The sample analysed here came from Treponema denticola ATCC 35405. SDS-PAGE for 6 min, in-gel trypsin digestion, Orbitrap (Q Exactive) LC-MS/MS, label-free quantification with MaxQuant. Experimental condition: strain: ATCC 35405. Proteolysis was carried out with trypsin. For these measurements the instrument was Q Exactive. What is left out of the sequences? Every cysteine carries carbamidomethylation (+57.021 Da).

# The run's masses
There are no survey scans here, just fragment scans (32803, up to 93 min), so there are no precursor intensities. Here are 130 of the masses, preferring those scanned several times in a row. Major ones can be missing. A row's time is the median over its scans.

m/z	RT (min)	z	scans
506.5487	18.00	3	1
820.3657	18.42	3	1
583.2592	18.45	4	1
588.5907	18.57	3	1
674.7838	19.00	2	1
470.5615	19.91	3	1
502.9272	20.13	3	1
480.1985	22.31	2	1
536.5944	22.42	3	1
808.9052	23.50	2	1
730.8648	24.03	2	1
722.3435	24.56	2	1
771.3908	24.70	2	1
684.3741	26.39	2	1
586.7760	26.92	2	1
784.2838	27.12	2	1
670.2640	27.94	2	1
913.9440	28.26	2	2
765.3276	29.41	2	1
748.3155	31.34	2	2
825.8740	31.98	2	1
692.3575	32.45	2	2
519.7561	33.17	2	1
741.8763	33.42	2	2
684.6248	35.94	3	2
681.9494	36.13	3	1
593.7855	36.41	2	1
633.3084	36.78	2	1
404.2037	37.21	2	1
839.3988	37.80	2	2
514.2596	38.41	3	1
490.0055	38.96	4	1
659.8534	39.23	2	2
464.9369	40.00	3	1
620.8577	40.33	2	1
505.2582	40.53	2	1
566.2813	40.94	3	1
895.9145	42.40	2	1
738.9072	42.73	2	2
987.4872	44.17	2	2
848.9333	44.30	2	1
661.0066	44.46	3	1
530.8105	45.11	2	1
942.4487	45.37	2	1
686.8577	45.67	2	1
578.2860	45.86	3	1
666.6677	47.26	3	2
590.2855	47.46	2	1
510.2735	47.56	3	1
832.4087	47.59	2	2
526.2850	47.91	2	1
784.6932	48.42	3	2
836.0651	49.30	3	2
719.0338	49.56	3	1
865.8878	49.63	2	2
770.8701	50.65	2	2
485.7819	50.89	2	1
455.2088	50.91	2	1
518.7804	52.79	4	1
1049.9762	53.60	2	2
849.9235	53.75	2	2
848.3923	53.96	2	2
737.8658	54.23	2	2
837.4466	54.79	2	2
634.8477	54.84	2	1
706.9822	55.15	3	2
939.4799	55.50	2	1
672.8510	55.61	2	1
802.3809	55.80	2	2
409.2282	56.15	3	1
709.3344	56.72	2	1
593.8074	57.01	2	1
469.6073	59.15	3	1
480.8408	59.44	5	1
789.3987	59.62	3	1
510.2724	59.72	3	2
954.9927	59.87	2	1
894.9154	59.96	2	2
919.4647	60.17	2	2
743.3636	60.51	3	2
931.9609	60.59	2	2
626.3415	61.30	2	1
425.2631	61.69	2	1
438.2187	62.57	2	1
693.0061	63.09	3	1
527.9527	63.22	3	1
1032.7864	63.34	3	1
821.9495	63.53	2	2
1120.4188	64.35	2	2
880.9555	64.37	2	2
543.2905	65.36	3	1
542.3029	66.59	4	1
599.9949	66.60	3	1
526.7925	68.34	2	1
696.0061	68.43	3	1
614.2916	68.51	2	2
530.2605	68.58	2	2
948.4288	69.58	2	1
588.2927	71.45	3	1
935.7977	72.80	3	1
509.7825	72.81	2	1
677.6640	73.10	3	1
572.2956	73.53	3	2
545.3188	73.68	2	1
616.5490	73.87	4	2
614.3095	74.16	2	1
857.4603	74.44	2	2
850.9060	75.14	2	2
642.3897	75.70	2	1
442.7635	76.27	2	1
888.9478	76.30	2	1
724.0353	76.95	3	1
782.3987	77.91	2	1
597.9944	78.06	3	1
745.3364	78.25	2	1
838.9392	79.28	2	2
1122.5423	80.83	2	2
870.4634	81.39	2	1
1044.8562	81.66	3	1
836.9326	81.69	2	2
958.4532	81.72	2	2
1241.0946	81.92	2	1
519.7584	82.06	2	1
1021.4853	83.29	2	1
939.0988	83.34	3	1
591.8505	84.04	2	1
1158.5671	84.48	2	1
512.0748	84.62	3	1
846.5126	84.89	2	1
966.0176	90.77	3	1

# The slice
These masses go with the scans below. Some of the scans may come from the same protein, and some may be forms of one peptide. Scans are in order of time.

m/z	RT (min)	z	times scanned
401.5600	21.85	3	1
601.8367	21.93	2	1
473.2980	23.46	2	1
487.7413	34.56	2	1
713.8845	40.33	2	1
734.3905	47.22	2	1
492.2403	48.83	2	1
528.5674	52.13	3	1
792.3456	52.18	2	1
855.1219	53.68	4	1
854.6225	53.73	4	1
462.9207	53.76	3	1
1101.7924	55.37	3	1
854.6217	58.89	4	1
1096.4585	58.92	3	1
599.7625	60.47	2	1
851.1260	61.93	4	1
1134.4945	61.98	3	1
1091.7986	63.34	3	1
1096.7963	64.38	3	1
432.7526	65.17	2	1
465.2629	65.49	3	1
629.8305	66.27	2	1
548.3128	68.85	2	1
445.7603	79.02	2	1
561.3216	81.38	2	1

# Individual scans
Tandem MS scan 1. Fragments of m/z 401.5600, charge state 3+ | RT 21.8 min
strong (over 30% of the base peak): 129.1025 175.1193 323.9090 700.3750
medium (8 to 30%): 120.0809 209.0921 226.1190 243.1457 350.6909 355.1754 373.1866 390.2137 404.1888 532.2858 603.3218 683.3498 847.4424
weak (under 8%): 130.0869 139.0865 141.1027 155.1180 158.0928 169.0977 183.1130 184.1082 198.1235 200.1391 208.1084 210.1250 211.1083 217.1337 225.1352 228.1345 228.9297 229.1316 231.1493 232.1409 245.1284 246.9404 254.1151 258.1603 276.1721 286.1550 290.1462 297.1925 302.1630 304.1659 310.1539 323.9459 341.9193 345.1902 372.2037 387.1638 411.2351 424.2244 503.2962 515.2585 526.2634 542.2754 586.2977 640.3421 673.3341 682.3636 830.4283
Fragment annotation: 175.1193 -> y1 +R, 290.1462 -> y2 +D, 404.1888 -> y3 +N, 532.2858 -> y4 +K, 603.3218 -> y5 +A, 302.1630 -> y5²⁺, 700.3750 -> y6 +P, 350.6909 -> y6²⁺, 847.4424 -> y7 +F, 424.2244 -> y7²⁺, 228.1345 -> b2 +IN, 503.2962 -> b4 +KF, 158.0928 -> y1-NH3, 387.1638 -> y3-NH3, 515.2585 -> y4-NH3, 586.2977 -> y5-NH3, 682.3636 -> y6-H2O, 683.3498 -> y6-NH3, 210.1250 -> b2-H2O, 211.1083 -> b2-NH3, 243.1457 -> b4-H2O²⁺, 200.1391 -> a2, 141.1027 -> int PA-CO, 169.0977 -> int PA, 217.1337 -> int FP-CO, 245.1284 -> int FP, 276.1721 -> int KF, 297.1925 -> int PAK, 390.2137 -> int NKF, 411.2351 -> int PAKN, 526.2634 -> int PAKND, 120.0809 -> imm F
Candidate peptides:
  INKFPAKNDR: almost certain, 99%
From: Lipoprotein (TDE_0186, Q73RA5)

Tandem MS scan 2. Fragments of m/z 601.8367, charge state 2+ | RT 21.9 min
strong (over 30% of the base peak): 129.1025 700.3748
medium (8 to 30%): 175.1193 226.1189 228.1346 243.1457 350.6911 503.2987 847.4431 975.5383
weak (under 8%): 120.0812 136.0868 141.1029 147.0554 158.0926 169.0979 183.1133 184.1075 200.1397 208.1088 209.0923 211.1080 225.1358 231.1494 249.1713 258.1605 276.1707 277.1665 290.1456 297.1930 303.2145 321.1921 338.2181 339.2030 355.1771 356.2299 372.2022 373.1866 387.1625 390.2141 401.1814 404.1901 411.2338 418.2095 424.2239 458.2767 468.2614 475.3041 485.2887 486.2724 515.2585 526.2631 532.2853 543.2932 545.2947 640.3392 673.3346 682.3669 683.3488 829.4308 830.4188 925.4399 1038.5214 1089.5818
Same neutral mass as scan 1, in a different charge state and at about the same time. Shared peaks include scan 1's y1, y2, y3, y4, y6, y6²⁺, y7 and y7²⁺.
Fragment annotation: 175.1193 -> y1 +R, 290.1456 -> y2 +D, 404.1901 -> y3 +N, 532.2853 -> y4 +K, 700.3748 -> y6 +PA, 350.6911 -> y6²⁺, 847.4431 -> y7 +F, 424.2239 -> y7²⁺, 975.5383 -> y8 +K, 1089.5818 -> y9 +N, 545.2947 -> y9²⁺, 228.1346 -> b2 +IN, 356.2299 -> b3 +K, 503.2987 -> b4 +F, 158.0926 -> y1-NH3, 387.1625 -> y3-NH3, 515.2585 -> y4-NH3, 682.3669 -> y6-H2O, 683.3488 -> y6-NH3, 829.4308 -> y7-H2O, 830.4188 -> y7-NH3, 211.1080 -> b2-NH3, 338.2181 -> b3-H2O, 339.2030 -> b3-NH3, 485.2887 -> b4-H2O, 486.2724 -> b4-NH3, 200.1397 -> a2, 475.3041 -> a4, 141.1029 -> int PA-CO, 169.0979 -> int PA, 243.1457 -> int NK, 276.1707 -> int KF, 297.1930 -> int PAK, 390.2141 -> int NKF, 411.2338 -> int PAKN, 526.2631 -> int PAKND, 120.0812 -> imm F
Candidate peptides:
  INKFPAKNDR: almost certain, 99%
From: Lipoprotein (TDE_0186, Q73RA5)

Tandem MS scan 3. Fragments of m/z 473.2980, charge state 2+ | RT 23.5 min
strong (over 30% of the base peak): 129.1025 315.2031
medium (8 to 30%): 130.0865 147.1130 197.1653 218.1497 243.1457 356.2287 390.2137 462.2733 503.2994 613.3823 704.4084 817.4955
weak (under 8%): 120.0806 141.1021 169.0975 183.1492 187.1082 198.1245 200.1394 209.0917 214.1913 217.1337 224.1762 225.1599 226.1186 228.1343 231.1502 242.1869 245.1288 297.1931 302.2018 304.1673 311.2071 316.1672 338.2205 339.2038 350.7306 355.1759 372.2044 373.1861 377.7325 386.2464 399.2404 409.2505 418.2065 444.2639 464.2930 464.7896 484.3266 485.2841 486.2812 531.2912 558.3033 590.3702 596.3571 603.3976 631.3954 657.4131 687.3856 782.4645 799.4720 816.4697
Fragment annotation: 147.1130 -> y1 +K, 218.1497 -> y2 +A, 315.2031 -> y3 +P, 462.2733 -> y4 +F, 590.3702 -> y5 +K, 704.4084 -> y6 +N, 817.4955 -> y7 +I, 409.2505 -> y7²⁺, 242.1869 -> b2 +KI, 356.2287 -> b3 +N, 484.3266 -> b4 +K, 631.3954 -> b5 +F, 799.4720 -> b7 +PA, 129.1025 -> y1-H2O, 130.0865 -> y1-NH3, 200.1394 -> y2-H2O, 297.1931 -> y3-H2O, 444.2639 -> y4-H2O, 687.3856 -> y6-NH3, 224.1762 -> b2-H2O, 225.1599 -> b2-NH3, 338.2205 -> b3-H2O, 339.2038 -> b3-NH3, 613.3823 -> b5-H2O, 782.4645 -> b7-NH3, 214.1913 -> a2, 603.3976 -> a5, 464.2930 -> precursor-H2O²⁺, 464.7896 -> precursor-NH3²⁺, 141.1021 -> int PA-CO, 169.0975 -> int PA, 217.1337 -> int FP-CO, 228.1343 -> int IN, 243.1457 -> int NK, 245.1288 -> int FP, 316.1672 -> int FPA, 390.2137 -> int NKF, 503.2994 -> int INKF, 120.0806 -> imm F
Candidate peptides:
  KINKFPAK: almost certain, 99%
From: Lipoprotein (TDE_0186, Q73RA5)

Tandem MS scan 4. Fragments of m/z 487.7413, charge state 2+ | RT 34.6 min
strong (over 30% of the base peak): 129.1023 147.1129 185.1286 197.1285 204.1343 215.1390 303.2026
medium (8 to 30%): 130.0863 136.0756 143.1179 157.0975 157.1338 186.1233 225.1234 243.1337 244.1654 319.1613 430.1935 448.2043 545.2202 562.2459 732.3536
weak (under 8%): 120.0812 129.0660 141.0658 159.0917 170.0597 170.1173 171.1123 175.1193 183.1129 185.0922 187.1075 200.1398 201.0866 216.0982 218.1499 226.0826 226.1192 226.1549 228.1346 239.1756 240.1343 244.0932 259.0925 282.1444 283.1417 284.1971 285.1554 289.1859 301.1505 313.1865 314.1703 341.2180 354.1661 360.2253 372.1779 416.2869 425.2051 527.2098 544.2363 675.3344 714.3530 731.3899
Fragment annotation: 147.1129 -> y1 +K, 204.1343 -> y2 +G, 319.1613 -> y3 +N(deam), 448.2043 -> y4 +E, 562.2459 -> y5 +N, 675.3344 -> y6 +L, 732.3536 -> y7 +G, 243.1337 -> b2 +EL, 129.1023 -> y1-H2O, 130.0863 -> y1-NH3, 186.1233 -> y2-H2O, 187.1075 -> y2-NH3, 301.1505 -> y3-H2O, 430.1935 -> y4-H2O, 544.2363 -> y5-H2O, 545.2202 -> y5-NH3, 225.1234 -> b2-H2O, 282.1444 -> b3-H2O, 215.1390 -> a2, 143.1179 -> int LG-CO, 171.1123 -> int LG, 200.1398 -> int LN-CO, 216.0982 -> int NE-CO, 226.0826 -> int NE-H2O, 228.1346 -> int LN, 244.0932 -> int NE, 284.1971 -> int LGL, 285.1554 -> int GLN
Candidate peptides:
  ELGLNEN(deam)GK: almost certain, 99%
From: Lipoprotein (TDE_0186, Q73RA5)

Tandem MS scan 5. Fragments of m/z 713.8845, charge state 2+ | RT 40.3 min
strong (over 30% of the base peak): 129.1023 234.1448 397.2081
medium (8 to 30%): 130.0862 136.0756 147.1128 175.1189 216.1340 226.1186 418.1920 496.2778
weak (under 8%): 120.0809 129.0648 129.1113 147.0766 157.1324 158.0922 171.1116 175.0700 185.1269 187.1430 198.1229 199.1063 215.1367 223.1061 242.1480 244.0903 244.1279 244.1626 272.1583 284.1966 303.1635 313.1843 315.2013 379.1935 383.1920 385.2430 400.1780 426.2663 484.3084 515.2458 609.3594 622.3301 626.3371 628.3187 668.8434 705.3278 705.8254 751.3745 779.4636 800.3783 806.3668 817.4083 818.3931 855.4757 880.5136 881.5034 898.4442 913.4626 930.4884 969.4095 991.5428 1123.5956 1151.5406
Fragment annotation: 147.1128 -> y1 +K, 234.1448 -> y2 +S, 397.2081 -> y3 +Y, 496.2778 -> y4 +V, 609.3594 -> y5 +L, 779.4636 -> y7 +GL, 880.5136 -> y8 +T, 1123.5956 -> y10 +DQ, 175.0700 -> b2 +SS, 303.1635 -> b3 +K, 418.1920 -> b4 +D, 817.4083 -> b8, 930.4884 -> b9 +L, 129.1023 -> y1-H2O, 130.0862 -> y1-NH3, 216.1340 -> y2-H2O, 379.1935 -> y3-H2O, 991.5428 -> y9-NH3, 400.1780 -> b4-H2O, 800.3783 -> b8-NH3, 913.4626 -> b9-NH3, 147.0766 -> a2, 171.1116 -> int GL, 244.0903 -> int DQ, 244.1279 -> int KD, 272.1583 -> int TGL, 284.1966 -> int GLL, 385.2430 -> int TGLL, 136.0756 -> imm Y
Candidate peptides:
  SSKDQTGLLVYSK picked at isotope +1: almost certain, 99%
From: Lipoprotein (TDE_0186, Q73RA5)

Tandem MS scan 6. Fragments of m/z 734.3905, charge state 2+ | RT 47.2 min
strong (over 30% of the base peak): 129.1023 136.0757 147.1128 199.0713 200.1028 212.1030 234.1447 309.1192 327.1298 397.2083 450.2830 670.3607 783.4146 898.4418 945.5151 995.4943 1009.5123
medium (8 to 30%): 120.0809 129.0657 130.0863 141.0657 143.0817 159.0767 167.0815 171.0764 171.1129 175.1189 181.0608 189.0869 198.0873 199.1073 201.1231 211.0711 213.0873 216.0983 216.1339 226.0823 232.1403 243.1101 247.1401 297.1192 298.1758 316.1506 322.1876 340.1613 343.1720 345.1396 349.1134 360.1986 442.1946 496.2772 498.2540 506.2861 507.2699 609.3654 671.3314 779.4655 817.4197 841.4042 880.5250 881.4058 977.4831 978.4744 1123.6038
Fragment annotation: 147.1128 -> y1 +K, 234.1447 -> y2 +S, 397.2083 -> y3 +Y, 496.2772 -> y4 +V, 609.3654 -> y5 +L, 779.4655 -> y7 +GL, 1123.6038 -> y10 +DQT, 129.1023 -> y1-H2O, 130.0863 -> y1-NH3, 216.1339 -> y2-H2O, 199.0713 -> b2-H2O, 442.1946 -> b4-H2O, 841.4042 -> b8-H2O, 189.0869 -> a2, 327.1298 -> int DQT-H2O, 345.1396 -> int DQT, 136.0757 -> imm Y
Candidate peptides:
  (ac)-SSKDQTGLLVYSK: highly likely, 85%
From: Lipoprotein (TDE_0186, Q73RA5)

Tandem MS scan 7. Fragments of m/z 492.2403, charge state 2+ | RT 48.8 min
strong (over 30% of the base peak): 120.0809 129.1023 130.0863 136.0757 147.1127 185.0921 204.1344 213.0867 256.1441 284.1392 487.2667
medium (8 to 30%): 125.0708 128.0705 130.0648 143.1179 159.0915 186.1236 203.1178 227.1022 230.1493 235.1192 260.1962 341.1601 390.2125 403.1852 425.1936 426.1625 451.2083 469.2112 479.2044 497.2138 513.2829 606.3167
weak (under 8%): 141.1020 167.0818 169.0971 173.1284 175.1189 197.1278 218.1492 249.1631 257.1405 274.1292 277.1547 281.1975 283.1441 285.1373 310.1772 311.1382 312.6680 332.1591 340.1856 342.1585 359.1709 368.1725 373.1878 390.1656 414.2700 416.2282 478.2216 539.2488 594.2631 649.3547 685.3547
Fragment annotation: 147.1127 -> y1 +K, 204.1344 -> y2 +G, 390.2125 -> y3 +W, 487.2667 -> y4 +P, 312.6680 -> y5²⁺ +H, 213.0867 -> b2 +(+26)-EG, 497.2138 -> b4 +FH, 594.2631 -> b5 +P, 129.1023 -> y1-H2O, 130.0863 -> y1-NH3, 186.1236 -> y2-H2O, 373.1878 -> y3-NH3, 479.2044 -> b4-H2O, 128.0705 -> a1, 185.0921 -> a2, 332.1591 -> a3, 235.1192 -> int HP, 256.1441 -> int PW-CO, 284.1392 -> int PW, 341.1601 -> int PWG, 342.1585 -> int GFH, 478.2216 -> int HPWG, 120.0809 -> imm F, 159.0915 -> imm W
Candidate peptides:
  (+26)-EGFHPWGK: highly likely, 90%
From: Lipoprotein (TDE_0186, Q73RA5)

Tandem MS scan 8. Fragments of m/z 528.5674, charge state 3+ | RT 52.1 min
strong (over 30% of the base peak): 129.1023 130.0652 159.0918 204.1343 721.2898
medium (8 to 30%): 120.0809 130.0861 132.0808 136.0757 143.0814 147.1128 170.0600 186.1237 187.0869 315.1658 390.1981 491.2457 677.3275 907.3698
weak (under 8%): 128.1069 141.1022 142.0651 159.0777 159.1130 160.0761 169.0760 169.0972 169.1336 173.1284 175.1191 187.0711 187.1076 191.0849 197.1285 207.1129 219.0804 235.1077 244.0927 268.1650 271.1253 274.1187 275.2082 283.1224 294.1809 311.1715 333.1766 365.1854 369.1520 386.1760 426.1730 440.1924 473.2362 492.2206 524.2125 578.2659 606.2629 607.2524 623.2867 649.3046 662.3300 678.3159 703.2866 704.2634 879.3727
Fragment annotation: 147.1128 -> y1 +K, 204.1343 -> y2 +G, 333.1766 -> y3 +E, 390.1981 -> y4 +G, 491.2457 -> y5 +T, 677.3275 -> y6 +W, 386.1760 -> b3 +NDR, 606.2629 -> b5 +GY, 721.2898 -> b6 +D, 907.3698 -> b7 +W, 129.1023 -> y1-H2O, 130.0861 -> y1-NH3, 186.1237 -> y2-H2O, 187.1076 -> y2-NH3, 315.1658 -> y3-H2O, 187.0869 -> y4-NH3²⁺, 473.2362 -> y5-H2O, 369.1520 -> b3-NH3, 426.1730 -> b4-NH3, 704.2634 -> b6-NH3, 578.2659 -> a5, 879.3727 -> a7, 159.0777 -> int TG, 187.0711 -> int GE, 244.0927 -> int GEG, 492.2206 -> int DRGY, 136.0757 -> imm Y, 159.0918 -> imm W
Candidate peptides:
  NDRGYDWWTGEGK: almost certain, 99%
From: Lipoprotein (TDE_0186, Q73RA5)

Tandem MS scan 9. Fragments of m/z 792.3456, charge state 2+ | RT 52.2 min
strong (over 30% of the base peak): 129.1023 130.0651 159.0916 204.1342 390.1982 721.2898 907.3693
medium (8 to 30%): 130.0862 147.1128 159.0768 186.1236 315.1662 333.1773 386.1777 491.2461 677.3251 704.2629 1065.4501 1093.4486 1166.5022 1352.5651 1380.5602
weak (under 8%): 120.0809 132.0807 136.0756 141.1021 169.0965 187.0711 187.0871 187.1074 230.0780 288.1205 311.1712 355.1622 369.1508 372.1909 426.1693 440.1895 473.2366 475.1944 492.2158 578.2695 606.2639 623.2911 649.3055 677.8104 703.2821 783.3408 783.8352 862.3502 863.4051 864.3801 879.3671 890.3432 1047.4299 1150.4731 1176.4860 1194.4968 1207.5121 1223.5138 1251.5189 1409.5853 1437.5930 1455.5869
The same neutral mass as scan 8, in a different charge state and at about the same time. Shared peaks include scan 8's b6, b7, y1, y2, y3, y4, y5 and y6.
Fragment annotation: 147.1128 -> y1 +K, 204.1342 -> y2 +G, 333.1773 -> y3 +E, 390.1982 -> y4 +G, 491.2461 -> y5 +T, 677.3251 -> y6 +W, 863.4051 -> y7 +W, 677.8104 -> y11²⁺, 230.0780 -> b2 +ND, 386.1777 -> b3 +R, 606.2639 -> b5 +GY, 721.2898 -> b6 +D, 907.3693 -> b7 +W, 1093.4486 -> b8 +W, 1194.4968 -> b9 +T, 1251.5189 -> b10 +G, 1380.5602 -> b11 +E, 1437.5930 -> b12 +G, 129.1023 -> y1-H2O, 130.0862 -> y1-NH3, 186.1236 -> y2-H2O, 187.1074 -> y2-NH3, 315.1662 -> y3-H2O, 372.1909 -> y4-H2O, 473.2366 -> y5-H2O, 369.1508 -> b3-NH3, 426.1693 -> b4-NH3, 703.2821 -> b6-H2O, 704.2629 -> b6-NH3, 890.3432 -> b7-NH3, 1176.4860 -> b9-H2O, 578.2695 -> a5, 1065.4501 -> a8, 1166.5022 -> a9, 1352.5651 -> a11, 1409.5853 -> a12, 783.3408 -> precursor-H2O²⁺, 783.8352 -> precursor-NH3²⁺, 159.0768 -> int TG, 187.0711 -> int GE, 288.1205 -> int TGE, 136.0756 -> imm Y, 159.0916 -> imm W
Candidate peptides:
  NDRGYDWWTGEGK: almost certain, 99%
From: Lipoprotein (TDE_0186, Q73RA5)

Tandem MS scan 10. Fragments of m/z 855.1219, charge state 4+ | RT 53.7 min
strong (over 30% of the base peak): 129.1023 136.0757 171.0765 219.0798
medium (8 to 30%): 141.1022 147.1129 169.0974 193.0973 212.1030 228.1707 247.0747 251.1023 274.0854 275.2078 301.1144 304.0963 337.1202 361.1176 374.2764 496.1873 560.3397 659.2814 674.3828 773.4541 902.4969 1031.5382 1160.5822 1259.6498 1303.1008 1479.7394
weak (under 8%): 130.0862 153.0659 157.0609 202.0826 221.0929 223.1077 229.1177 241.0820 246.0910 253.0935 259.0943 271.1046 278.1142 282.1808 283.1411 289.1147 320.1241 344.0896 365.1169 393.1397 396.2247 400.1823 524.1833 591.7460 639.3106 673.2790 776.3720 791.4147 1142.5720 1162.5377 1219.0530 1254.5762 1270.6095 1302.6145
Fragment annotation: 147.1129 -> y1 +K, 275.2078 -> y2 +K, 374.2764 -> y3 +V, 560.3397 -> y5 +GE, 674.3828 -> y6 +N, 773.4541 -> y7 +V, 902.4969 -> y8 +E, 1031.5382 -> y9 +E, 1160.5822 -> y10 +E, 1259.6498 -> y11 +V, 1479.7394 -> y13 +GY, 1219.0530 -> y21²⁺, 1254.5762 -> y22²⁺ +A, 1303.1008 -> y23²⁺ +P, 247.0747 -> b2 +DM, 304.0963 -> b3 +G, 361.1176 -> b4 +G, 524.1833 -> b5 +Y, 129.1023 -> y1-H2O, 130.0862 -> y1-NH3, 1142.5720 -> y10-H2O, 219.0798 -> a2, 496.1873 -> a5, 141.1022 -> int PA-CO, 169.0974 -> int PA, 193.0973 -> int GY-CO, 202.0826 -> int SN, 212.1030 -> int NP, 221.0929 -> int GY, 223.1077 -> int YS-CO, 228.1707 -> int VK, 229.1177 -> int IN(deam), 241.0820 -> int EE-H2O, 246.0910 -> int MGG, 251.1023 -> int YS, 253.0935 -> int DH, 259.0943 -> int EE, 271.1046 -> int SSN-H2O, 278.1142 -> int GGY, 282.1808 -> int PAI, 283.1411 -> int NPA, 289.1147 -> int SSN, 301.1144 -> int NGE, 396.2247 -> int NPAI, 400.1823 -> int EVNG, 136.0757 -> imm Y
Candidate peptides:
  DMGGYSSNPAIN(deam)QDHSM(ox)DGYVEEEVNGEVKK picked at isotope +1: about even, 60%
  DMGGYSSNPAINQ(deam)DHSM(ox)DGYVEEEVNGEVKK picked at isotope +1: less likely, 15%
  DMGGYSSNPAINQDHSM(ox)DGYVEEEVNGEVKK picked at isotope +2: less likely, 10%
  DMGGYSSN(deam)PAINQDHSM(ox)DGYVEEEVNGEVKK picked at isotope +1: less likely, 5%
A deamidated peptide is hard to tell from a heavier isotope of the unmodified one.
From: Lipoprotein (TDE_0186, Q73RA5)

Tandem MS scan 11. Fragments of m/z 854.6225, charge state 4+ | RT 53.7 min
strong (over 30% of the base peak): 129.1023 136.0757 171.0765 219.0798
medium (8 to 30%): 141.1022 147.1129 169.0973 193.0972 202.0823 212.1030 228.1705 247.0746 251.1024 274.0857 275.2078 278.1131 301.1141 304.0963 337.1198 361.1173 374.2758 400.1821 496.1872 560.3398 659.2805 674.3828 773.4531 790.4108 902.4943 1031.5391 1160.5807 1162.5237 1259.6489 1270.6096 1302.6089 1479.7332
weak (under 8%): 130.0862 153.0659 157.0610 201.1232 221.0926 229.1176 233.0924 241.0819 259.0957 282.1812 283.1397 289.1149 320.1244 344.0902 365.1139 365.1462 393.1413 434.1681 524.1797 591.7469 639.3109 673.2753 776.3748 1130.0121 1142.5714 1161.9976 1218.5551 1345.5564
Fragment annotation: 147.1129 -> y1 +K, 275.2078 -> y2 +K, 374.2758 -> y3 +V, 560.3398 -> y5 +GE, 674.3828 -> y6 +N, 773.4531 -> y7 +V, 902.4943 -> y8 +E, 1031.5391 -> y9 +E, 1160.5807 -> y10 +E, 1259.6489 -> y11 +V, 1479.7332 -> y13 +GY, 1218.5551 -> y21²⁺, 1302.6089 -> y23²⁺ +PA, 247.0746 -> b2 +DM, 304.0963 -> b3 +G, 361.1173 -> b4 +G, 524.1797 -> b5 +Y, 129.1023 -> y1-H2O, 130.0862 -> y1-NH3, 1142.5714 -> y10-H2O, 219.0798 -> a2, 496.1872 -> a5, 141.1022 -> int PA-CO, 169.0973 -> int PA, 193.0972 -> int GY-CO, 201.1232 -> int VE-CO, 202.0823 -> int SN, 212.1030 -> int NP, 221.0926 -> int GY, 228.1705 -> int VK, 229.1176 -> int VE, 233.0924 -> int YS-H2O, 251.1024 -> int YS, 278.1131 -> int GGY, 282.1812 -> int PAI, 283.1397 -> int NPA, 289.1149 -> int SSN, 301.1141 -> int NGE, 365.1462 -> int GGYS, 400.1821 -> int EVNG, 639.3109 -> int PAINQD, 136.0757 -> imm Y
Candidate peptides:
  DMGGYSSNPAINQDHSM(ox)DGYVEEEVNGEVKK: almost certain, 99%
From: Lipoprotein (TDE_0186, Q73RA5)

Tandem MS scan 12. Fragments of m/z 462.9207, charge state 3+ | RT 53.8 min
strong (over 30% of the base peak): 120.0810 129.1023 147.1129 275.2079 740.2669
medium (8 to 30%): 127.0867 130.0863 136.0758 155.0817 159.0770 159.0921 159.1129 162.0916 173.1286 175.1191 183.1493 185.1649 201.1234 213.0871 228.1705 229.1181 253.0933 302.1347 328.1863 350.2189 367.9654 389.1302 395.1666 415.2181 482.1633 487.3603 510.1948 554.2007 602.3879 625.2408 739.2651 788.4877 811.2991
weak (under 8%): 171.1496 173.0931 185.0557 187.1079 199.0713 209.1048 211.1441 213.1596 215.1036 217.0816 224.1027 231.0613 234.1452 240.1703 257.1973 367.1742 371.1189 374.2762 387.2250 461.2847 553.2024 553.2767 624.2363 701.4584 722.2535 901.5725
Fragment annotation: 147.1129 -> y1 +K, 275.2079 -> y2 +K, 374.2762 -> y3 +V, 487.3603 -> y4 +L, 602.3879 -> y5 +D, 701.4584 -> y6 +V, 788.4877 -> y7 +S, 901.5725 -> y8 +I, 217.0816 -> b2 +TD, 389.1302 -> b4 +DG, 129.1023 -> y1-H2O, 130.0863 -> y1-NH3, 257.1973 -> y2-H2O, 199.0713 -> b2-H2O, 371.1189 -> b4-H2O, 302.1347 -> int SVD, 328.1863 -> int VDL, 415.2181 -> int ISVD
Candidate peptides:
  TDDGPISVDLVKK: almost certain, 99%
From: Lipoprotein (TDE_0186, Q73RA5)

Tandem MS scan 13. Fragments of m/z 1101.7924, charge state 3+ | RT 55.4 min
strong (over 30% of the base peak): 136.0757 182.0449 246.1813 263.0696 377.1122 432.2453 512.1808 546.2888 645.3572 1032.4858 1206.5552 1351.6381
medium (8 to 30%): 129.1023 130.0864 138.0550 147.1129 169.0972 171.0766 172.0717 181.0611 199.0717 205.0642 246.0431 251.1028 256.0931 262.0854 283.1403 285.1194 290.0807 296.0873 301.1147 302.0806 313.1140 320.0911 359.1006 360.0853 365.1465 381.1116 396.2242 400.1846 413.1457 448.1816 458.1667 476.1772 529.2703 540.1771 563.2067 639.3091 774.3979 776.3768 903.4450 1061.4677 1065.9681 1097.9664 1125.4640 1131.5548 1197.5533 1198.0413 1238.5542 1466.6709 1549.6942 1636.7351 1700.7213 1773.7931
Fragment annotation: 147.1129 -> y1 +K, 246.1813 -> y2 +V, 432.2453 -> y4 +GE, 546.2888 -> y5 +N, 645.3572 -> y6 +V, 774.3979 -> y7 +E, 903.4450 -> y8 +E, 1032.4858 -> y9 +E, 1131.5548 -> y10 +V, 1351.6381 -> y12 +GY, 1466.6709 -> y13 +D, 1700.7213 -> y15 +SM(ox), 1097.9664 -> y19²⁺, 1238.5542 -> y22²⁺ +PAI, 263.0696 -> b2 +DM(ox), 320.0911 -> b3 +G, 377.1122 -> b4 +G, 540.1771 -> b5 +Y, 129.1023 -> y1-H2O, 130.0864 -> y1-NH3, 1549.6942 -> y14-CH4SO, 1636.7351 -> y15-CH4SO, 1773.7931 -> y16-CH4SO, 1065.9681 -> y19-CH4SO²⁺, 1206.5552 -> y22-CH4SO²⁺, 199.0717 -> b2-CH4SO, 256.0931 -> b3-CH4SO, 302.0806 -> b3-H2O, 313.1140 -> b4-CH4SO, 359.1006 -> b4-H2O, 476.1772 -> b5-CH4SO, 563.2067 -> b6-CH4SO, 512.1808 -> a5, 169.0972 -> int PA, 172.0717 -> int NG, 205.0642 -> int M(ox)G, 251.1028 -> int YS, 262.0854 -> int M(ox)GG, 283.1403 -> int NPA, 301.1147 -> int NGE, 365.1465 -> int GGYS, 396.2242 -> int NPAI, 400.1846 -> int EVNG, 639.3091 -> int PAINQD, 136.0757 -> imm Y
Candidate peptides:
  DM(ox)GGYSSNPAINQDHSM(ox)DGYVEEEVNGEVK: almost certain, 99%
From: Lipoprotein (TDE_0186, Q73RA5)

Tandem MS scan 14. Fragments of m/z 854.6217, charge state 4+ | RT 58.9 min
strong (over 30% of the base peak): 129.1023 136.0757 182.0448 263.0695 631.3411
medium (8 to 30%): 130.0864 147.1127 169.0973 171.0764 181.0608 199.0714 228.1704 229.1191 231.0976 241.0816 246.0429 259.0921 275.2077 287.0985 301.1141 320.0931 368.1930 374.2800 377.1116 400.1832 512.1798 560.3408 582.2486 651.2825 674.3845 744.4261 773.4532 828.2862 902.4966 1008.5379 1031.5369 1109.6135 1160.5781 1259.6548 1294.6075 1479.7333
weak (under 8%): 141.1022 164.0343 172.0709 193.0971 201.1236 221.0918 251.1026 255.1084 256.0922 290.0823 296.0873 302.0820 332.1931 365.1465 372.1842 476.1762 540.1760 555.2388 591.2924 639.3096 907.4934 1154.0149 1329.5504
The same precursor as scan 11, but 5 min later. A modification may sit on another residue here, which would move the fragments between the two sites. Shared peaks include that scan's y5, y6, y7, y8, y9, y10, y11 and y13.
Fragment annotation: 147.1127 -> y1 +K, 275.2077 -> y2 +K, 374.2800 -> y3 +V, 560.3408 -> y5 +GE, 674.3845 -> y6 +N, 773.4532 -> y7 +V, 902.4966 -> y8 +E, 1031.5369 -> y9 +E, 1160.5781 -> y10 +E, 1259.6548 -> y11 +V, 1479.7333 -> y13 +GY, 1154.0149 -> y20²⁺, 1294.6075 -> y23²⁺ +PAI, 263.0695 -> b2 +DM(ox), 320.0931 -> b3 +G, 377.1116 -> b4 +G, 540.1760 -> b5 +Y, 828.2862 -> b8 +SSN, 129.1023 -> y1-H2O, 130.0864 -> y1-NH3, 199.0714 -> b2-CH4SO, 256.0922 -> b3-CH4SO, 302.0820 -> b3-H2O, 476.1762 -> b5-CH4SO, 512.1798 -> a5, 301.1141 -> int NGE, 365.1465 -> int GGYS, 400.1832 -> int EVNG, 639.3096 -> int PAINQD, 136.0757 -> imm Y
Candidate peptides:
  DM(ox)GGYSSNPAINQDHSMDGYVEEEVNGEVKK: almost certain, 99%
From: Lipoprotein (TDE_0186, Q73RA5)

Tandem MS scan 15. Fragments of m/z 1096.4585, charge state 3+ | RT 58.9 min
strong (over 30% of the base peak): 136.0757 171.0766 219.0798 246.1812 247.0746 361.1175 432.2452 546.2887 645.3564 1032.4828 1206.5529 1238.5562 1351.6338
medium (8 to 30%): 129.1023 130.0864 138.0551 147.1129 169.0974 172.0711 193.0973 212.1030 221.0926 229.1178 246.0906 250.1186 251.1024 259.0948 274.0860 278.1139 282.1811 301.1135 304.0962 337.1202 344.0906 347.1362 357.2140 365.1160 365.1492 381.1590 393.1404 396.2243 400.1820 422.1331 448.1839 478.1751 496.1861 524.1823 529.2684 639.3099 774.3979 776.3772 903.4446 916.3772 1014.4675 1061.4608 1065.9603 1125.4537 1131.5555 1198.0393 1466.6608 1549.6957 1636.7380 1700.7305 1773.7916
Against scan 13, the neutral mass is about 16.00 Da lighter. Recurring here: scan 13's y7, y8, y9, y10, y12, y13, y15 and y22²⁺. Shifted by that mass: scan 13's b2 to 247.0746, b3 to 304.0962, b4 to 361.1175, b5 to 524.1823.
Fragment annotation: 147.1129 -> y1 +K, 246.1812 -> y2 +V, 432.2452 -> y4 +GE, 546.2887 -> y5 +N, 645.3564 -> y6 +V, 774.3979 -> y7 +E, 903.4446 -> y8 +E, 1032.4828 -> y9 +E, 1131.5555 -> y10 +V, 1351.6338 -> y12 +GY, 1466.6608 -> y13 +D, 1700.7305 -> y15 +SM(ox), 1238.5562 -> y22²⁺, 247.0746 -> b2 +DM, 304.0962 -> b3 +G, 361.1175 -> b4 +G, 524.1823 -> b5 +Y, 129.1023 -> y1-H2O, 130.0864 -> y1-NH3, 357.2140 -> y3-H2O, 1014.4675 -> y9-H2O, 1549.6957 -> y14-CH4SO, 1636.7380 -> y15-CH4SO, 1773.7916 -> y16-CH4SO, 1206.5529 -> y22-CH4SO²⁺, 219.0798 -> a2, 496.1861 -> a5, 169.0974 -> int PA, 172.0711 -> int NG, 193.0973 -> int GY-CO, 212.1030 -> int NP, 221.0926 -> int GY, 229.1178 -> int VE, 246.0906 -> int MGG, 251.1024 -> int YS, 259.0948 -> int EE, 278.1139 -> int GGY, 282.1811 -> int PAI, 301.1135 -> int NGE, 396.2243 -> int NPAI, 400.1820 -> int EVNG, 639.3099 -> int PAINQD, 136.0757 -> imm Y
Candidate peptides:
  DMGGYSSNPAINQDHSM(ox)DGYVEEEVNGEVK: almost certain, 99%
From: Lipoprotein (TDE_0186, Q73RA5)

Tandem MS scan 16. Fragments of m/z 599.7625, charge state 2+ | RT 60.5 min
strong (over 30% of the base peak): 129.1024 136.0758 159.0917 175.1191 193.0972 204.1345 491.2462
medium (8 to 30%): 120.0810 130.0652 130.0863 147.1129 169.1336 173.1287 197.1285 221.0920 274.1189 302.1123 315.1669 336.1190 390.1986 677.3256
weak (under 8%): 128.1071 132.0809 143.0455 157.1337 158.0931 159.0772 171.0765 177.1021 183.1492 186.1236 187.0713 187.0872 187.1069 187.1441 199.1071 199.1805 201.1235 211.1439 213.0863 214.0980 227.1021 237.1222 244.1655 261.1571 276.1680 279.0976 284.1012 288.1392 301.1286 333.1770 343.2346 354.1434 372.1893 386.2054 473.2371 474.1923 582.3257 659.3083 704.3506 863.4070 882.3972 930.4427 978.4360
Relative to scan 9, this peptide measures about 385.17 Da lighter. Shared peaks include scan 9's y1, y2, y3, y4, y5, y6 and y7. Moved by the same mass: scan 9's b5 to 221.0920 (b2 here), b6 to 336.1190 (b3 here).
Fragment annotation: 147.1129 -> y1 +K, 204.1345 -> y2 +G, 333.1770 -> y3 +E, 390.1986 -> y4 +G, 491.2462 -> y5 +T, 677.3256 -> y6 +W, 863.4070 -> y7 +W, 978.4360 -> y8 +D, 221.0920 -> b2 +GY, 336.1190 -> b3 +D, 129.1024 -> y1-H2O, 130.0863 -> y1-NH3, 186.1236 -> y2-H2O, 187.1069 -> y2-NH3, 315.1669 -> y3-H2O, 372.1893 -> y4-H2O, 473.2371 -> y5-H2O, 237.1222 -> y5-H2O²⁺, 659.3083 -> y6-H2O, 193.0972 -> a2, 159.0772 -> int TG, 187.0713 -> int GE, 274.1189 -> int DW-CO, 279.0976 -> int YD, 302.1123 -> int DW, 136.0758 -> imm Y, 159.0917 -> imm W
Candidate peptides:
  GYDWWTGEGK: almost certain, 99%
From: Lipoprotein (TDE_0186, Q73RA5)

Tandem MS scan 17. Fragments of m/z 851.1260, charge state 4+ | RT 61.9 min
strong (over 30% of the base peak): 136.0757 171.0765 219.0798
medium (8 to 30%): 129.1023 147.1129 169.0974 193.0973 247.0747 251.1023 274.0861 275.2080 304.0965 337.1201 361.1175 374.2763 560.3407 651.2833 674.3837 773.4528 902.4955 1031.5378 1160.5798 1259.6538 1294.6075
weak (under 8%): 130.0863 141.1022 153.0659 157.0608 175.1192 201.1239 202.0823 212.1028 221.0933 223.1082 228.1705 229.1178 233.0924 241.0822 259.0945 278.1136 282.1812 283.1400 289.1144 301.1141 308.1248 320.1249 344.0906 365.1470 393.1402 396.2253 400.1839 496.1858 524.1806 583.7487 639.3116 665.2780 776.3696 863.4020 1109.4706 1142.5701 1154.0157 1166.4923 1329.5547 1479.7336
Fragment annotation: 147.1129 -> y1 +K, 275.2080 -> y2 +K, 374.2763 -> y3 +V, 560.3407 -> y5 +GE, 674.3837 -> y6 +N, 773.4528 -> y7 +V, 902.4955 -> y8 +E, 1031.5378 -> y9 +E, 1160.5798 -> y10 +E, 1259.6538 -> y11 +V, 1479.7336 -> y13 +GY, 863.4020 -> y15²⁺ +MD, 1154.0157 -> y20²⁺, 1294.6075 -> y23²⁺ +PAI, 247.0747 -> b2 +DM, 304.0965 -> b3 +G, 361.1175 -> b4 +G, 524.1806 -> b5 +Y, 129.1023 -> y1-H2O, 130.0863 -> y1-NH3, 1142.5701 -> y10-H2O, 219.0798 -> a2, 496.1858 -> a5, 141.1022 -> int PA-CO, 169.0974 -> int PA, 193.0973 -> int GY-CO, 201.1239 -> int VE-CO, 202.0823 -> int SN, 212.1028 -> int NP, 221.0933 -> int GY, 223.1082 -> int YS-CO, 228.1705 -> int VK, 229.1178 -> int VE, 233.0924 -> int YS-H2O, 241.0822 -> int EE-H2O, 251.1023 -> int YS, 259.0945 -> int EE, 278.1136 -> int GGY, 282.1812 -> int PAI, 283.1400 -> int NPA, 289.1144 -> int SSN, 301.1141 -> int NGE, 308.1248 -> int GYS, 365.1470 -> int GGYS, 396.2253 -> int NPAI, 400.1839 -> int EVNG, 639.3116 -> int PAINQD, 136.0757 -> imm Y
Candidate peptides:
  DMGGYSSNPAINQDHSMDGYVEEEVNGEVKK picked at isotope +2: almost certain, 98%
From: Lipoprotein (TDE_0186, Q73RA5)

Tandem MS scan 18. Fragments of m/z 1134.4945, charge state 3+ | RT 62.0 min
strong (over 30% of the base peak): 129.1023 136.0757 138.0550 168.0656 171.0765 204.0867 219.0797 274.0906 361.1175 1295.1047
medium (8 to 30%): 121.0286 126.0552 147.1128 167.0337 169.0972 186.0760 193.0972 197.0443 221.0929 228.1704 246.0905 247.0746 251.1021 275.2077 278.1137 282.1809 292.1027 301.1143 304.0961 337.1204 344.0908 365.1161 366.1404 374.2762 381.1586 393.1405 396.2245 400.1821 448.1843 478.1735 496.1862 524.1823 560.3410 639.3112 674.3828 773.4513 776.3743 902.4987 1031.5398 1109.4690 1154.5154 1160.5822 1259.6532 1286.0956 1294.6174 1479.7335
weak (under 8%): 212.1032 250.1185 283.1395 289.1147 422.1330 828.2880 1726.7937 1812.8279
Fragment annotation: 147.1128 -> y1 +K, 275.2077 -> y2 +K, 374.2762 -> y3 +V, 560.3410 -> y5 +GE, 674.3828 -> y6 +N, 773.4513 -> y7 +V, 902.4987 -> y8 +E, 1031.5398 -> y9 +E, 1160.5822 -> y10 +E, 1259.6532 -> y11 +V, 1479.7335 -> y13 +GY, 1812.8279 -> y16 +SMD, 1154.5154 -> y20²⁺, 247.0746 -> b2 +DM, 304.0961 -> b3 +G, 361.1175 -> b4 +G, 524.1823 -> b5 +Y, 129.1023 -> y1-H2O, 1286.0956 -> y23-H2O²⁺, 219.0797 -> a2, 496.1862 -> a5, 246.0905 -> int MGG, 278.1137 -> int GGY, 282.1809 -> int PAI, 283.1395 -> int NPA, 289.1147 -> int SSN, 301.1143 -> int NGE, 396.2245 -> int NPAI, 400.1821 -> int EVNG, 136.0757 -> imm Y
Candidate peptides:
  DMGGYSSNPAIN(deam)QDHSMDGYVEEEVNGEVKK picked at isotope +1: about even, 55%
  DMGGYSSNPAINQ(deam)DHSMDGYVEEEVNGEVKK picked at isotope +1: less likely, 15%
  DMGGYSSNPAINQDHSMDGYVEEEVNGEVKK picked at isotope +2: less likely, 10%
  DMGGYSSN(deam)PAINQDHSMDGYVEEEVNGEVKK picked at isotope +1: less likely, 10%
A deamidated peptide is hard to tell from a heavier isotope of the unmodified one.
From: Lipoprotein (TDE_0186, Q73RA5)

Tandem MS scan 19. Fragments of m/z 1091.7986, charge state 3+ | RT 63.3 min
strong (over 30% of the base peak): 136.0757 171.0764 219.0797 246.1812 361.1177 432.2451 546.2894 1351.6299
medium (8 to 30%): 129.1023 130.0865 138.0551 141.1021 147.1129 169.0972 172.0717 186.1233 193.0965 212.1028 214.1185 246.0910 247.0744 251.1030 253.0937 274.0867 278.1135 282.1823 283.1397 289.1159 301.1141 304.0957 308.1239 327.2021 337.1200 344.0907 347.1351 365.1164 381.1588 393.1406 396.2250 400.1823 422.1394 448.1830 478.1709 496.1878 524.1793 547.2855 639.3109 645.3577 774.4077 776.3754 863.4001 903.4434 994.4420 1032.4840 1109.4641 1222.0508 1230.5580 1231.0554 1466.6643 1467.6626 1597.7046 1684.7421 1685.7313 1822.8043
Fragment annotation: 147.1129 -> y1 +K, 246.1812 -> y2 +V, 432.2451 -> y4 +GE, 546.2894 -> y5 +N, 645.3577 -> y6 +V, 774.4077 -> y7 +E, 903.4434 -> y8 +E, 1032.4840 -> y9 +E, 1351.6299 -> y12 +GYV, 1466.6643 -> y13 +D, 1597.7046 -> y14 +M, 1684.7421 -> y15 +S, 1230.5580 -> y22²⁺, 247.0744 -> b2 +DM, 304.0957 -> b3 +G, 361.1177 -> b4 +G, 524.1793 -> b5 +Y, 129.1023 -> y1-H2O, 130.0865 -> y1-NH3, 1222.0508 -> y22-NH3²⁺, 219.0797 -> a2, 496.1878 -> a5, 141.1021 -> int PA-CO, 169.0972 -> int PA, 172.0717 -> int NG, 186.1233 -> int VN-CO, 212.1028 -> int NP, 214.1185 -> int VN, 246.0910 -> int MGG, 251.1030 -> int YS, 253.0937 -> int DH, 278.1135 -> int GGY, 282.1823 -> int PAI, 283.1397 -> int NPA, 289.1159 -> int SSN, 301.1141 -> int NGE, 308.1239 -> int GYS, 396.2250 -> int NPAI, 400.1823 -> int EVNG, 639.3109 -> int PAINQD, 136.0757 -> imm Y, 1231.0554 -> y22²⁺ M+1, 1467.6626 -> y13 M+1, 1685.7313 -> y15 M+1
Candidate peptides:
  DMGGYSSNPAINQDHSMDGYVEEEVNGEVK picked at isotope +2: highly likely, 90%
From: Lipoprotein (TDE_0186, Q73RA5)

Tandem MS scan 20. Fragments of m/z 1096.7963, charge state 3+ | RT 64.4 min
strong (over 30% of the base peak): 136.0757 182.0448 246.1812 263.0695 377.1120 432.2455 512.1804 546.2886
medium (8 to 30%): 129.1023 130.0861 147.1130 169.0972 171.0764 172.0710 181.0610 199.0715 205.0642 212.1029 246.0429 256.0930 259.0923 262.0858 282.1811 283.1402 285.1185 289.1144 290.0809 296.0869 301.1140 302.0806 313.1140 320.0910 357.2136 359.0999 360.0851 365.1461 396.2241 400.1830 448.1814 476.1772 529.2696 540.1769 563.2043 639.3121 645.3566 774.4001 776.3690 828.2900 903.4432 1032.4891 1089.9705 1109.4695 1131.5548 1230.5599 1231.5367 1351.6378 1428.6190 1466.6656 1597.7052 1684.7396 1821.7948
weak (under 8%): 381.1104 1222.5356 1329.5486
Fragment annotation: 147.1130 -> y1 +K, 246.1812 -> y2 +V, 432.2455 -> y4 +GE, 546.2886 -> y5 +N, 645.3566 -> y6 +V, 774.4001 -> y7 +E, 903.4432 -> y8 +E, 1032.4891 -> y9 +E, 1131.5548 -> y10 +V, 1351.6378 -> y12 +GY, 1466.6656 -> y13 +D, 1597.7052 -> y14 +M, 1684.7396 -> y15 +S, 1821.7948 -> y16 +H, 1089.9705 -> y19²⁺ +NQD, 1230.5599 -> y22²⁺ +PAI, 263.0695 -> b2 +DM(ox), 320.0910 -> b3 +G, 377.1120 -> b4 +G, 540.1769 -> b5 +Y, 828.2900 -> b8 +SSN, 129.1023 -> y1-H2O, 130.0861 -> y1-NH3, 357.2136 -> y3-H2O, 199.0715 -> b2-CH4SO, 256.0930 -> b3-CH4SO, 302.0806 -> b3-H2O, 313.1140 -> b4-CH4SO, 359.0999 -> b4-H2O, 476.1772 -> b5-CH4SO, 512.1804 -> a5, 169.0972 -> int PA, 172.0710 -> int NG, 205.0642 -> int M(ox)G, 212.1029 -> int NP, 259.0923 -> int EE, 262.0858 -> int M(ox)GG, 282.1811 -> int PAI, 283.1402 -> int NPA, 289.1144 -> int SSN, 301.1140 -> int NGE, 365.1461 -> int GGYS, 396.2241 -> int NPAI, 400.1830 -> int EVNG, 639.3121 -> int PAINQD, 136.0757 -> imm Y
Candidate peptides:
  DM(ox)GGYSSNPAINQDHSMDGYVEEEVNGEVK picked at isotope +1: almost certain, 99%
From: Lipoprotein (TDE_0186, Q73RA5)

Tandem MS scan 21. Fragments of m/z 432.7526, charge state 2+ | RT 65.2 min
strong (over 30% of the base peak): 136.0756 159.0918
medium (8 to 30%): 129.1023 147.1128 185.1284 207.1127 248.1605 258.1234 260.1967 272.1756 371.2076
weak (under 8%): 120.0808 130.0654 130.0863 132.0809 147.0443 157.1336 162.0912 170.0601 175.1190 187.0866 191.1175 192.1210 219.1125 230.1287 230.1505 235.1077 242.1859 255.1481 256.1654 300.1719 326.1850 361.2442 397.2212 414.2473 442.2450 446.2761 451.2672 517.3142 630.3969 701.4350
Fragment annotation: 147.1128 -> y1 +K, 260.1967 -> y2 +I, 446.2761 -> y3 +W, 517.3142 -> y4 +A, 630.3969 -> y5 +L, 701.4350 -> y6 +A, 235.1077 -> b2 +YA, 129.1023 -> y1-H2O, 130.0863 -> y1-NH3, 242.1859 -> y2-H2O, 207.1127 -> a2, 157.1336 -> int AL-CO, 185.1284 -> int AL, 230.1287 -> int AW-CO, 256.1654 -> int ALA, 258.1234 -> int AW, 272.1756 -> int WI-CO, 300.1719 -> int WI, 371.2076 -> int LAW, 442.2450 -> int ALAW, 136.0756 -> imm Y, 159.0918 -> imm W
Candidate peptides:
  YALAWIK: almost certain, 99%
From: Lipoprotein (TDE_0186, Q73RA5)

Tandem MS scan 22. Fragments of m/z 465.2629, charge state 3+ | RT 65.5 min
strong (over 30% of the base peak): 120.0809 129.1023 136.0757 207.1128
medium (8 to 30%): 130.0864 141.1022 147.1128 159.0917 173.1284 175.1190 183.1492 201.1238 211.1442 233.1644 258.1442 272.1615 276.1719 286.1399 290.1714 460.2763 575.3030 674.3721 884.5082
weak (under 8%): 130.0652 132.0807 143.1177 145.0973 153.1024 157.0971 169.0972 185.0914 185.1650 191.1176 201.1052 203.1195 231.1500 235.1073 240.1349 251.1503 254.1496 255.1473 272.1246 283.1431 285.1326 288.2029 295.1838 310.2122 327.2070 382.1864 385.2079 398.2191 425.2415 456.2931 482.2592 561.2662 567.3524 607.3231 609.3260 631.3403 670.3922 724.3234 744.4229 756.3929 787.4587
Fragment annotation: 147.1128 -> y1 +K, 290.1714 -> y2 +E(me), 460.2763 -> y4 +GL, 575.3030 -> y5 +D, 674.3721 -> y6 +V, 787.4587 -> y7 +I, 884.5082 -> y8 +P, 235.1073 -> b2 +AY, 607.3231 -> b5 +FKP, 129.1023 -> y1-H2O, 130.0864 -> y1-NH3, 272.1615 -> y2-H2O, 207.1128 -> a2, 183.1492 -> int PI-CO, 211.1442 -> int PI, 272.1246 -> int VDG, 276.1719 -> int FK, 286.1399 -> int DGL, 310.2122 -> int PIV, 385.2079 -> int IVDG, 425.2415 -> int PIVD, 482.2592 -> int PIVDG, 120.0809 -> imm F, 136.0757 -> imm Y
Candidate peptides:
  AYFKPIVDGLE(me)K: highly likely, 90%
From: Lipoprotein (TDE_0186, Q73RA5)

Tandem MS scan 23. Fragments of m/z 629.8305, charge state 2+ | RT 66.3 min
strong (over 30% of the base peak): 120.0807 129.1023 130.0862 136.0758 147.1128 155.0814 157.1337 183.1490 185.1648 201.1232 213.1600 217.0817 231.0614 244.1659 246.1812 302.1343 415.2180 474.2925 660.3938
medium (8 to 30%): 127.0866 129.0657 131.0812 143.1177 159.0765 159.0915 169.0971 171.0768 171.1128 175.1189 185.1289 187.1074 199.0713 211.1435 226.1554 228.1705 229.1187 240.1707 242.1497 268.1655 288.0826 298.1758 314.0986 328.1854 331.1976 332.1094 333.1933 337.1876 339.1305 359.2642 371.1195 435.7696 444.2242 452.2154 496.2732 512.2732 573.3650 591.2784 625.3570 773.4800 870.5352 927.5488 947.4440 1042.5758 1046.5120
Against scan 12, the neutral mass is about 128.09 Da lighter. Recurring here: that scan's b2 and y1. Shifted by that mass: that scan's y3 to 246.1812 (y2 here), y4 to 359.2642 (y3 here), y5 to 474.2925 (y4 here), y6 to 573.3650 (y5 here), y7 to 660.3938 (y6 here).
Fragment annotation: 147.1128 -> y1 +K, 246.1812 -> y2 +V, 359.2642 -> y3 +L, 474.2925 -> y4 +D, 573.3650 -> y5 +V, 660.3938 -> y6 +S, 773.4800 -> y7 +I, 870.5352 -> y8 +P, 435.7696 -> y8²⁺, 927.5488 -> y9 +G, 1042.5758 -> y10 +D, 217.0817 -> b2 +TD, 332.1094 -> b3 +D, 129.1023 -> y1-H2O, 130.0862 -> y1-NH3, 228.1705 -> y2-H2O, 199.0713 -> b2-H2O, 314.0986 -> b3-H2O, 371.1195 -> b4-H2O, 268.1655 -> int GPI, 288.0826 -> int DDG, 298.1758 -> int PIS, 302.1343 -> int SVD, 328.1854 -> int VDL, 415.2180 -> int ISVD, 512.2732 -> int PISVD, 625.3570 -> int PISVDL
Candidate peptides:
  TDDGPISVDLVK: almost certain, 99%
From: Lipoprotein (TDE_0186, Q73RA5)

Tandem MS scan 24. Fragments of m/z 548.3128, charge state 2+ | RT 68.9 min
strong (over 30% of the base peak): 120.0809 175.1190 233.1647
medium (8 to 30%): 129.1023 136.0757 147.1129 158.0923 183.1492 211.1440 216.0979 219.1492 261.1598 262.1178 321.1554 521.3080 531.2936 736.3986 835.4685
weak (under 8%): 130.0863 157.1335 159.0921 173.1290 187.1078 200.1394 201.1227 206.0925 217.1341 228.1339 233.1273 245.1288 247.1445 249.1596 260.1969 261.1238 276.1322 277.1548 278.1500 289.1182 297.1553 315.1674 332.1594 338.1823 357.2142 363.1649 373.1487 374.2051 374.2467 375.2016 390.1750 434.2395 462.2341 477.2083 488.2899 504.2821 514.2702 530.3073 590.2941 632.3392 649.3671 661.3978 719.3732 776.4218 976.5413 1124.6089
Fragment annotation: 147.1129 -> y1 +K, 260.1969 -> y2 +L, 521.3080 -> y4 +FN, 649.3671 -> y5 +Q, 736.3986 -> y6 +S, 835.4685 -> y7 +V, 261.1598 -> b2 +LF, 129.1023 -> y1-H2O, 130.0863 -> y1-NH3, 357.2142 -> y3-NH3, 504.2821 -> y4-NH3, 632.3392 -> y5-NH3, 719.3732 -> y6-NH3, 233.1647 -> a2, 187.1078 -> int VS, 200.1394 -> int NL-CO, 216.0979 -> int SQ, 219.1492 -> int FV-CO, 228.1339 -> int NL, 247.1445 -> int FV, 262.1178 -> int FN, 276.1322 -> int QF, 297.1553 -> int VSQ-H2O, 315.1674 -> int VSQ, 363.1649 -> int SQF, 375.2016 -> int FNL, 390.1750 -> int QFN, 462.2341 -> int FVSQ, 477.2083 -> int SQFN, 120.0809 -> imm F
Candidate peptides:
  LFVSQFNLK: almost certain, 99%
From: Lipoprotein (TDE_0186, Q73RA5)

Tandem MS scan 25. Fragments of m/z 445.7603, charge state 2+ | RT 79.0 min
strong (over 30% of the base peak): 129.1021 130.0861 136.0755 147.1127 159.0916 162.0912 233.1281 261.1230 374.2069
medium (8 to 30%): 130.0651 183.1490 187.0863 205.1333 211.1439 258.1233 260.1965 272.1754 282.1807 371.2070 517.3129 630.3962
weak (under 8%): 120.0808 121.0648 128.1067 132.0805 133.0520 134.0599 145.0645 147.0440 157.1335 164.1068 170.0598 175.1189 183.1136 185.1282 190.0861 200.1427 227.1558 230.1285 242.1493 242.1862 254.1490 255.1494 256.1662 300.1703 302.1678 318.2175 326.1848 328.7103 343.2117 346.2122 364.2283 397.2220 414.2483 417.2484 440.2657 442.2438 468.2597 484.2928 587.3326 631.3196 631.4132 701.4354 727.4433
Compared with scan 21, this peptide measures about 26.02 Da heavier. The peaks in common include that scan's y1, y2, y4, y5 and y6. Moved by the same mass: that scan's b2 to 261.1230.
Fragment annotation: 147.1127 -> y1 +K, 260.1965 -> y2 +I, 517.3129 -> y4 +AW, 630.3962 -> y5 +L, 701.4354 -> y6 +A, 190.0861 -> b1 +(+26)-Y, 261.1230 -> b2 +A, 374.2069 -> b3 +L, 631.3196 -> b5 +AW, 129.1021 -> y1-H2O, 130.0861 -> y1-NH3, 242.1862 -> y2-H2O, 162.0912 -> a1, 233.1281 -> a2, 346.2122 -> a3, 157.1335 -> int AL-CO, 185.1282 -> int AL, 230.1285 -> int AW-CO, 256.1662 -> int ALA, 258.1233 -> int AW, 272.1754 -> int WI-CO, 300.1703 -> int WI, 371.2070 -> int LAW, 442.2438 -> int ALAW, 484.2928 -> int LAWI, 136.0755 -> imm Y, 159.0916 -> imm W
Candidate peptides:
  (+26)-YALAWIK: highly likely, 90%
From: Lipoprotein (TDE_0186, Q73RA5)

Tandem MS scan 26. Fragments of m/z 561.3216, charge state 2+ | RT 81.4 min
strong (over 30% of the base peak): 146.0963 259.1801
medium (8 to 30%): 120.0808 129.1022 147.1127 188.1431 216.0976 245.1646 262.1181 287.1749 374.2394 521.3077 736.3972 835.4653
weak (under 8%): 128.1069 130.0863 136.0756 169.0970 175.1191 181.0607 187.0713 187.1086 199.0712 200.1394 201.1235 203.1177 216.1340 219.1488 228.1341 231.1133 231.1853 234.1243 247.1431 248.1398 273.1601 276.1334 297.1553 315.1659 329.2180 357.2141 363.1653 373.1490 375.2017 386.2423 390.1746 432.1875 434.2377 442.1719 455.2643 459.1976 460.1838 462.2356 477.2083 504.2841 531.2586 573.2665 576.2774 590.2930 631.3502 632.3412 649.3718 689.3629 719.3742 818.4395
Against scan 24, this peptide measures about 26.02 Da heavier. Shared peaks include scan 24's y1, y4, y5, y6 and y7. Shifted by that mass: scan 24's b2 to 287.1749.
Fragment annotation: 147.1127 -> y1 +K, 374.2394 -> y3 +NL, 521.3077 -> y4 +F, 649.3718 -> y5 +Q, 736.3972 -> y6 +S, 835.4653 -> y7 +V, 287.1749 -> b2 +(+26)-LF, 386.2423 -> b3 +V, 129.1022 -> y1-H2O, 130.0863 -> y1-NH3, 357.2141 -> y3-NH3, 504.2841 -> y4-NH3, 632.3412 -> y5-NH3, 719.3742 -> y6-NH3, 818.4395 -> y7-NH3, 455.2643 -> b4-H2O, 259.1801 -> a2, 169.0970 -> int VS-H2O, 187.1086 -> int VS, 200.1394 -> int NL-CO, 216.0976 -> int SQ, 219.1488 -> int FV-CO, 228.1341 -> int NL, 234.1243 -> int FN-CO, 247.1431 -> int FV, 248.1398 -> int QF-CO, 262.1181 -> int FN, 276.1334 -> int QF, 297.1553 -> int VSQ-H2O, 315.1659 -> int VSQ, 363.1653 -> int SQF, 375.2017 -> int FNL, 390.1746 -> int QFN, 462.2356 -> int FVSQ, 477.2083 -> int SQFN, 120.0808 -> imm F
Candidate peptides:
  (+26)-LFVSQFNLK: highly likely, 90%
From: Lipoprotein (TDE_0186, Q73RA5)

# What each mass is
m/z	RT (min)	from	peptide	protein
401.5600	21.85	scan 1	INKFPAKNDR	Lipoprotein (Q73RA5)
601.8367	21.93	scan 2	INKFPAKNDR	Lipoprotein (Q73RA5)
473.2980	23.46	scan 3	KINKFPAK	Lipoprotein (Q73RA5)
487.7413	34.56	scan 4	ELGLNEN(deam)GK	Lipoprotein (Q73RA5)
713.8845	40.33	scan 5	SSKDQTGLLVYSK picked at isotope +1	Lipoprotein (Q73RA5)
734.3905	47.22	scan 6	(ac)-SSKDQTGLLVYSK	Lipoprotein (Q73RA5)
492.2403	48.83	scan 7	(+26)-EGFHPWGK	Lipoprotein (Q73RA5)
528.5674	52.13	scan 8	NDRGYDWWTGEGK	Lipoprotein (Q73RA5)
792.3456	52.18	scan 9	NDRGYDWWTGEGK	Lipoprotein (Q73RA5)
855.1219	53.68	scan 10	DMGGYSSNPAIN(deam)QDHSM(ox)DGYVEEEVNGEVKK picked at isotope +1 (uncertain)	Lipoprotein (Q73RA5)
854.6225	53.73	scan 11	DMGGYSSNPAINQDHSM(ox)DGYVEEEVNGEVKK	Lipoprotein (Q73RA5)
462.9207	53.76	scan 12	TDDGPISVDLVKK	Lipoprotein (Q73RA5)
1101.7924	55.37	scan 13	DM(ox)GGYSSNPAINQDHSM(ox)DGYVEEEVNGEVK	Lipoprotein (Q73RA5)
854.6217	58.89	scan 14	DM(ox)GGYSSNPAINQDHSMDGYVEEEVNGEVKK	Lipoprotein (Q73RA5)
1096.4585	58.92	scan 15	DMGGYSSNPAINQDHSM(ox)DGYVEEEVNGEVK	Lipoprotein (Q73RA5)
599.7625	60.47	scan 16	GYDWWTGEGK	Lipoprotein (Q73RA5)
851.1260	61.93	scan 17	DMGGYSSNPAINQDHSMDGYVEEEVNGEVKK picked at isotope +2	Lipoprotein (Q73RA5)
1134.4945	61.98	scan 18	DMGGYSSNPAIN(deam)QDHSMDGYVEEEVNGEVKK picked at isotope +1 (uncertain)	Lipoprotein (Q73RA5)
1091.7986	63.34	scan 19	DMGGYSSNPAINQDHSMDGYVEEEVNGEVK picked at isotope +2	Lipoprotein (Q73RA5)
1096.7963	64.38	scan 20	DM(ox)GGYSSNPAINQDHSMDGYVEEEVNGEVK picked at isotope +1	Lipoprotein (Q73RA5)
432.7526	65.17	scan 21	YALAWIK	Lipoprotein (Q73RA5)
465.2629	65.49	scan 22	AYFKPIVDGLE(me)K	Lipoprotein (Q73RA5)
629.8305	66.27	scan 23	TDDGPISVDLVK	Lipoprotein (Q73RA5)
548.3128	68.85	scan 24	LFVSQFNLK	Lipoprotein (Q73RA5)
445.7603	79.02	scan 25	(+26)-YALAWIK	Lipoprotein (Q73RA5)
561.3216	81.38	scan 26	(+26)-LFVSQFNLK	Lipoprotein (Q73RA5)

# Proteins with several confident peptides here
- Scans 1, 2, 3, 4, 5, 6, 7, 8, 9, 10, 11, 12, 13, 14, 15, 16, 17, 18, 19, 20, 21, 22, 23, 24, 25 and 26: 14 peptides of Lipoprotein (TDE_0186, Q73RA5). These scans cover residues 231-242, 246-296 and 356-414 of its 441 residues.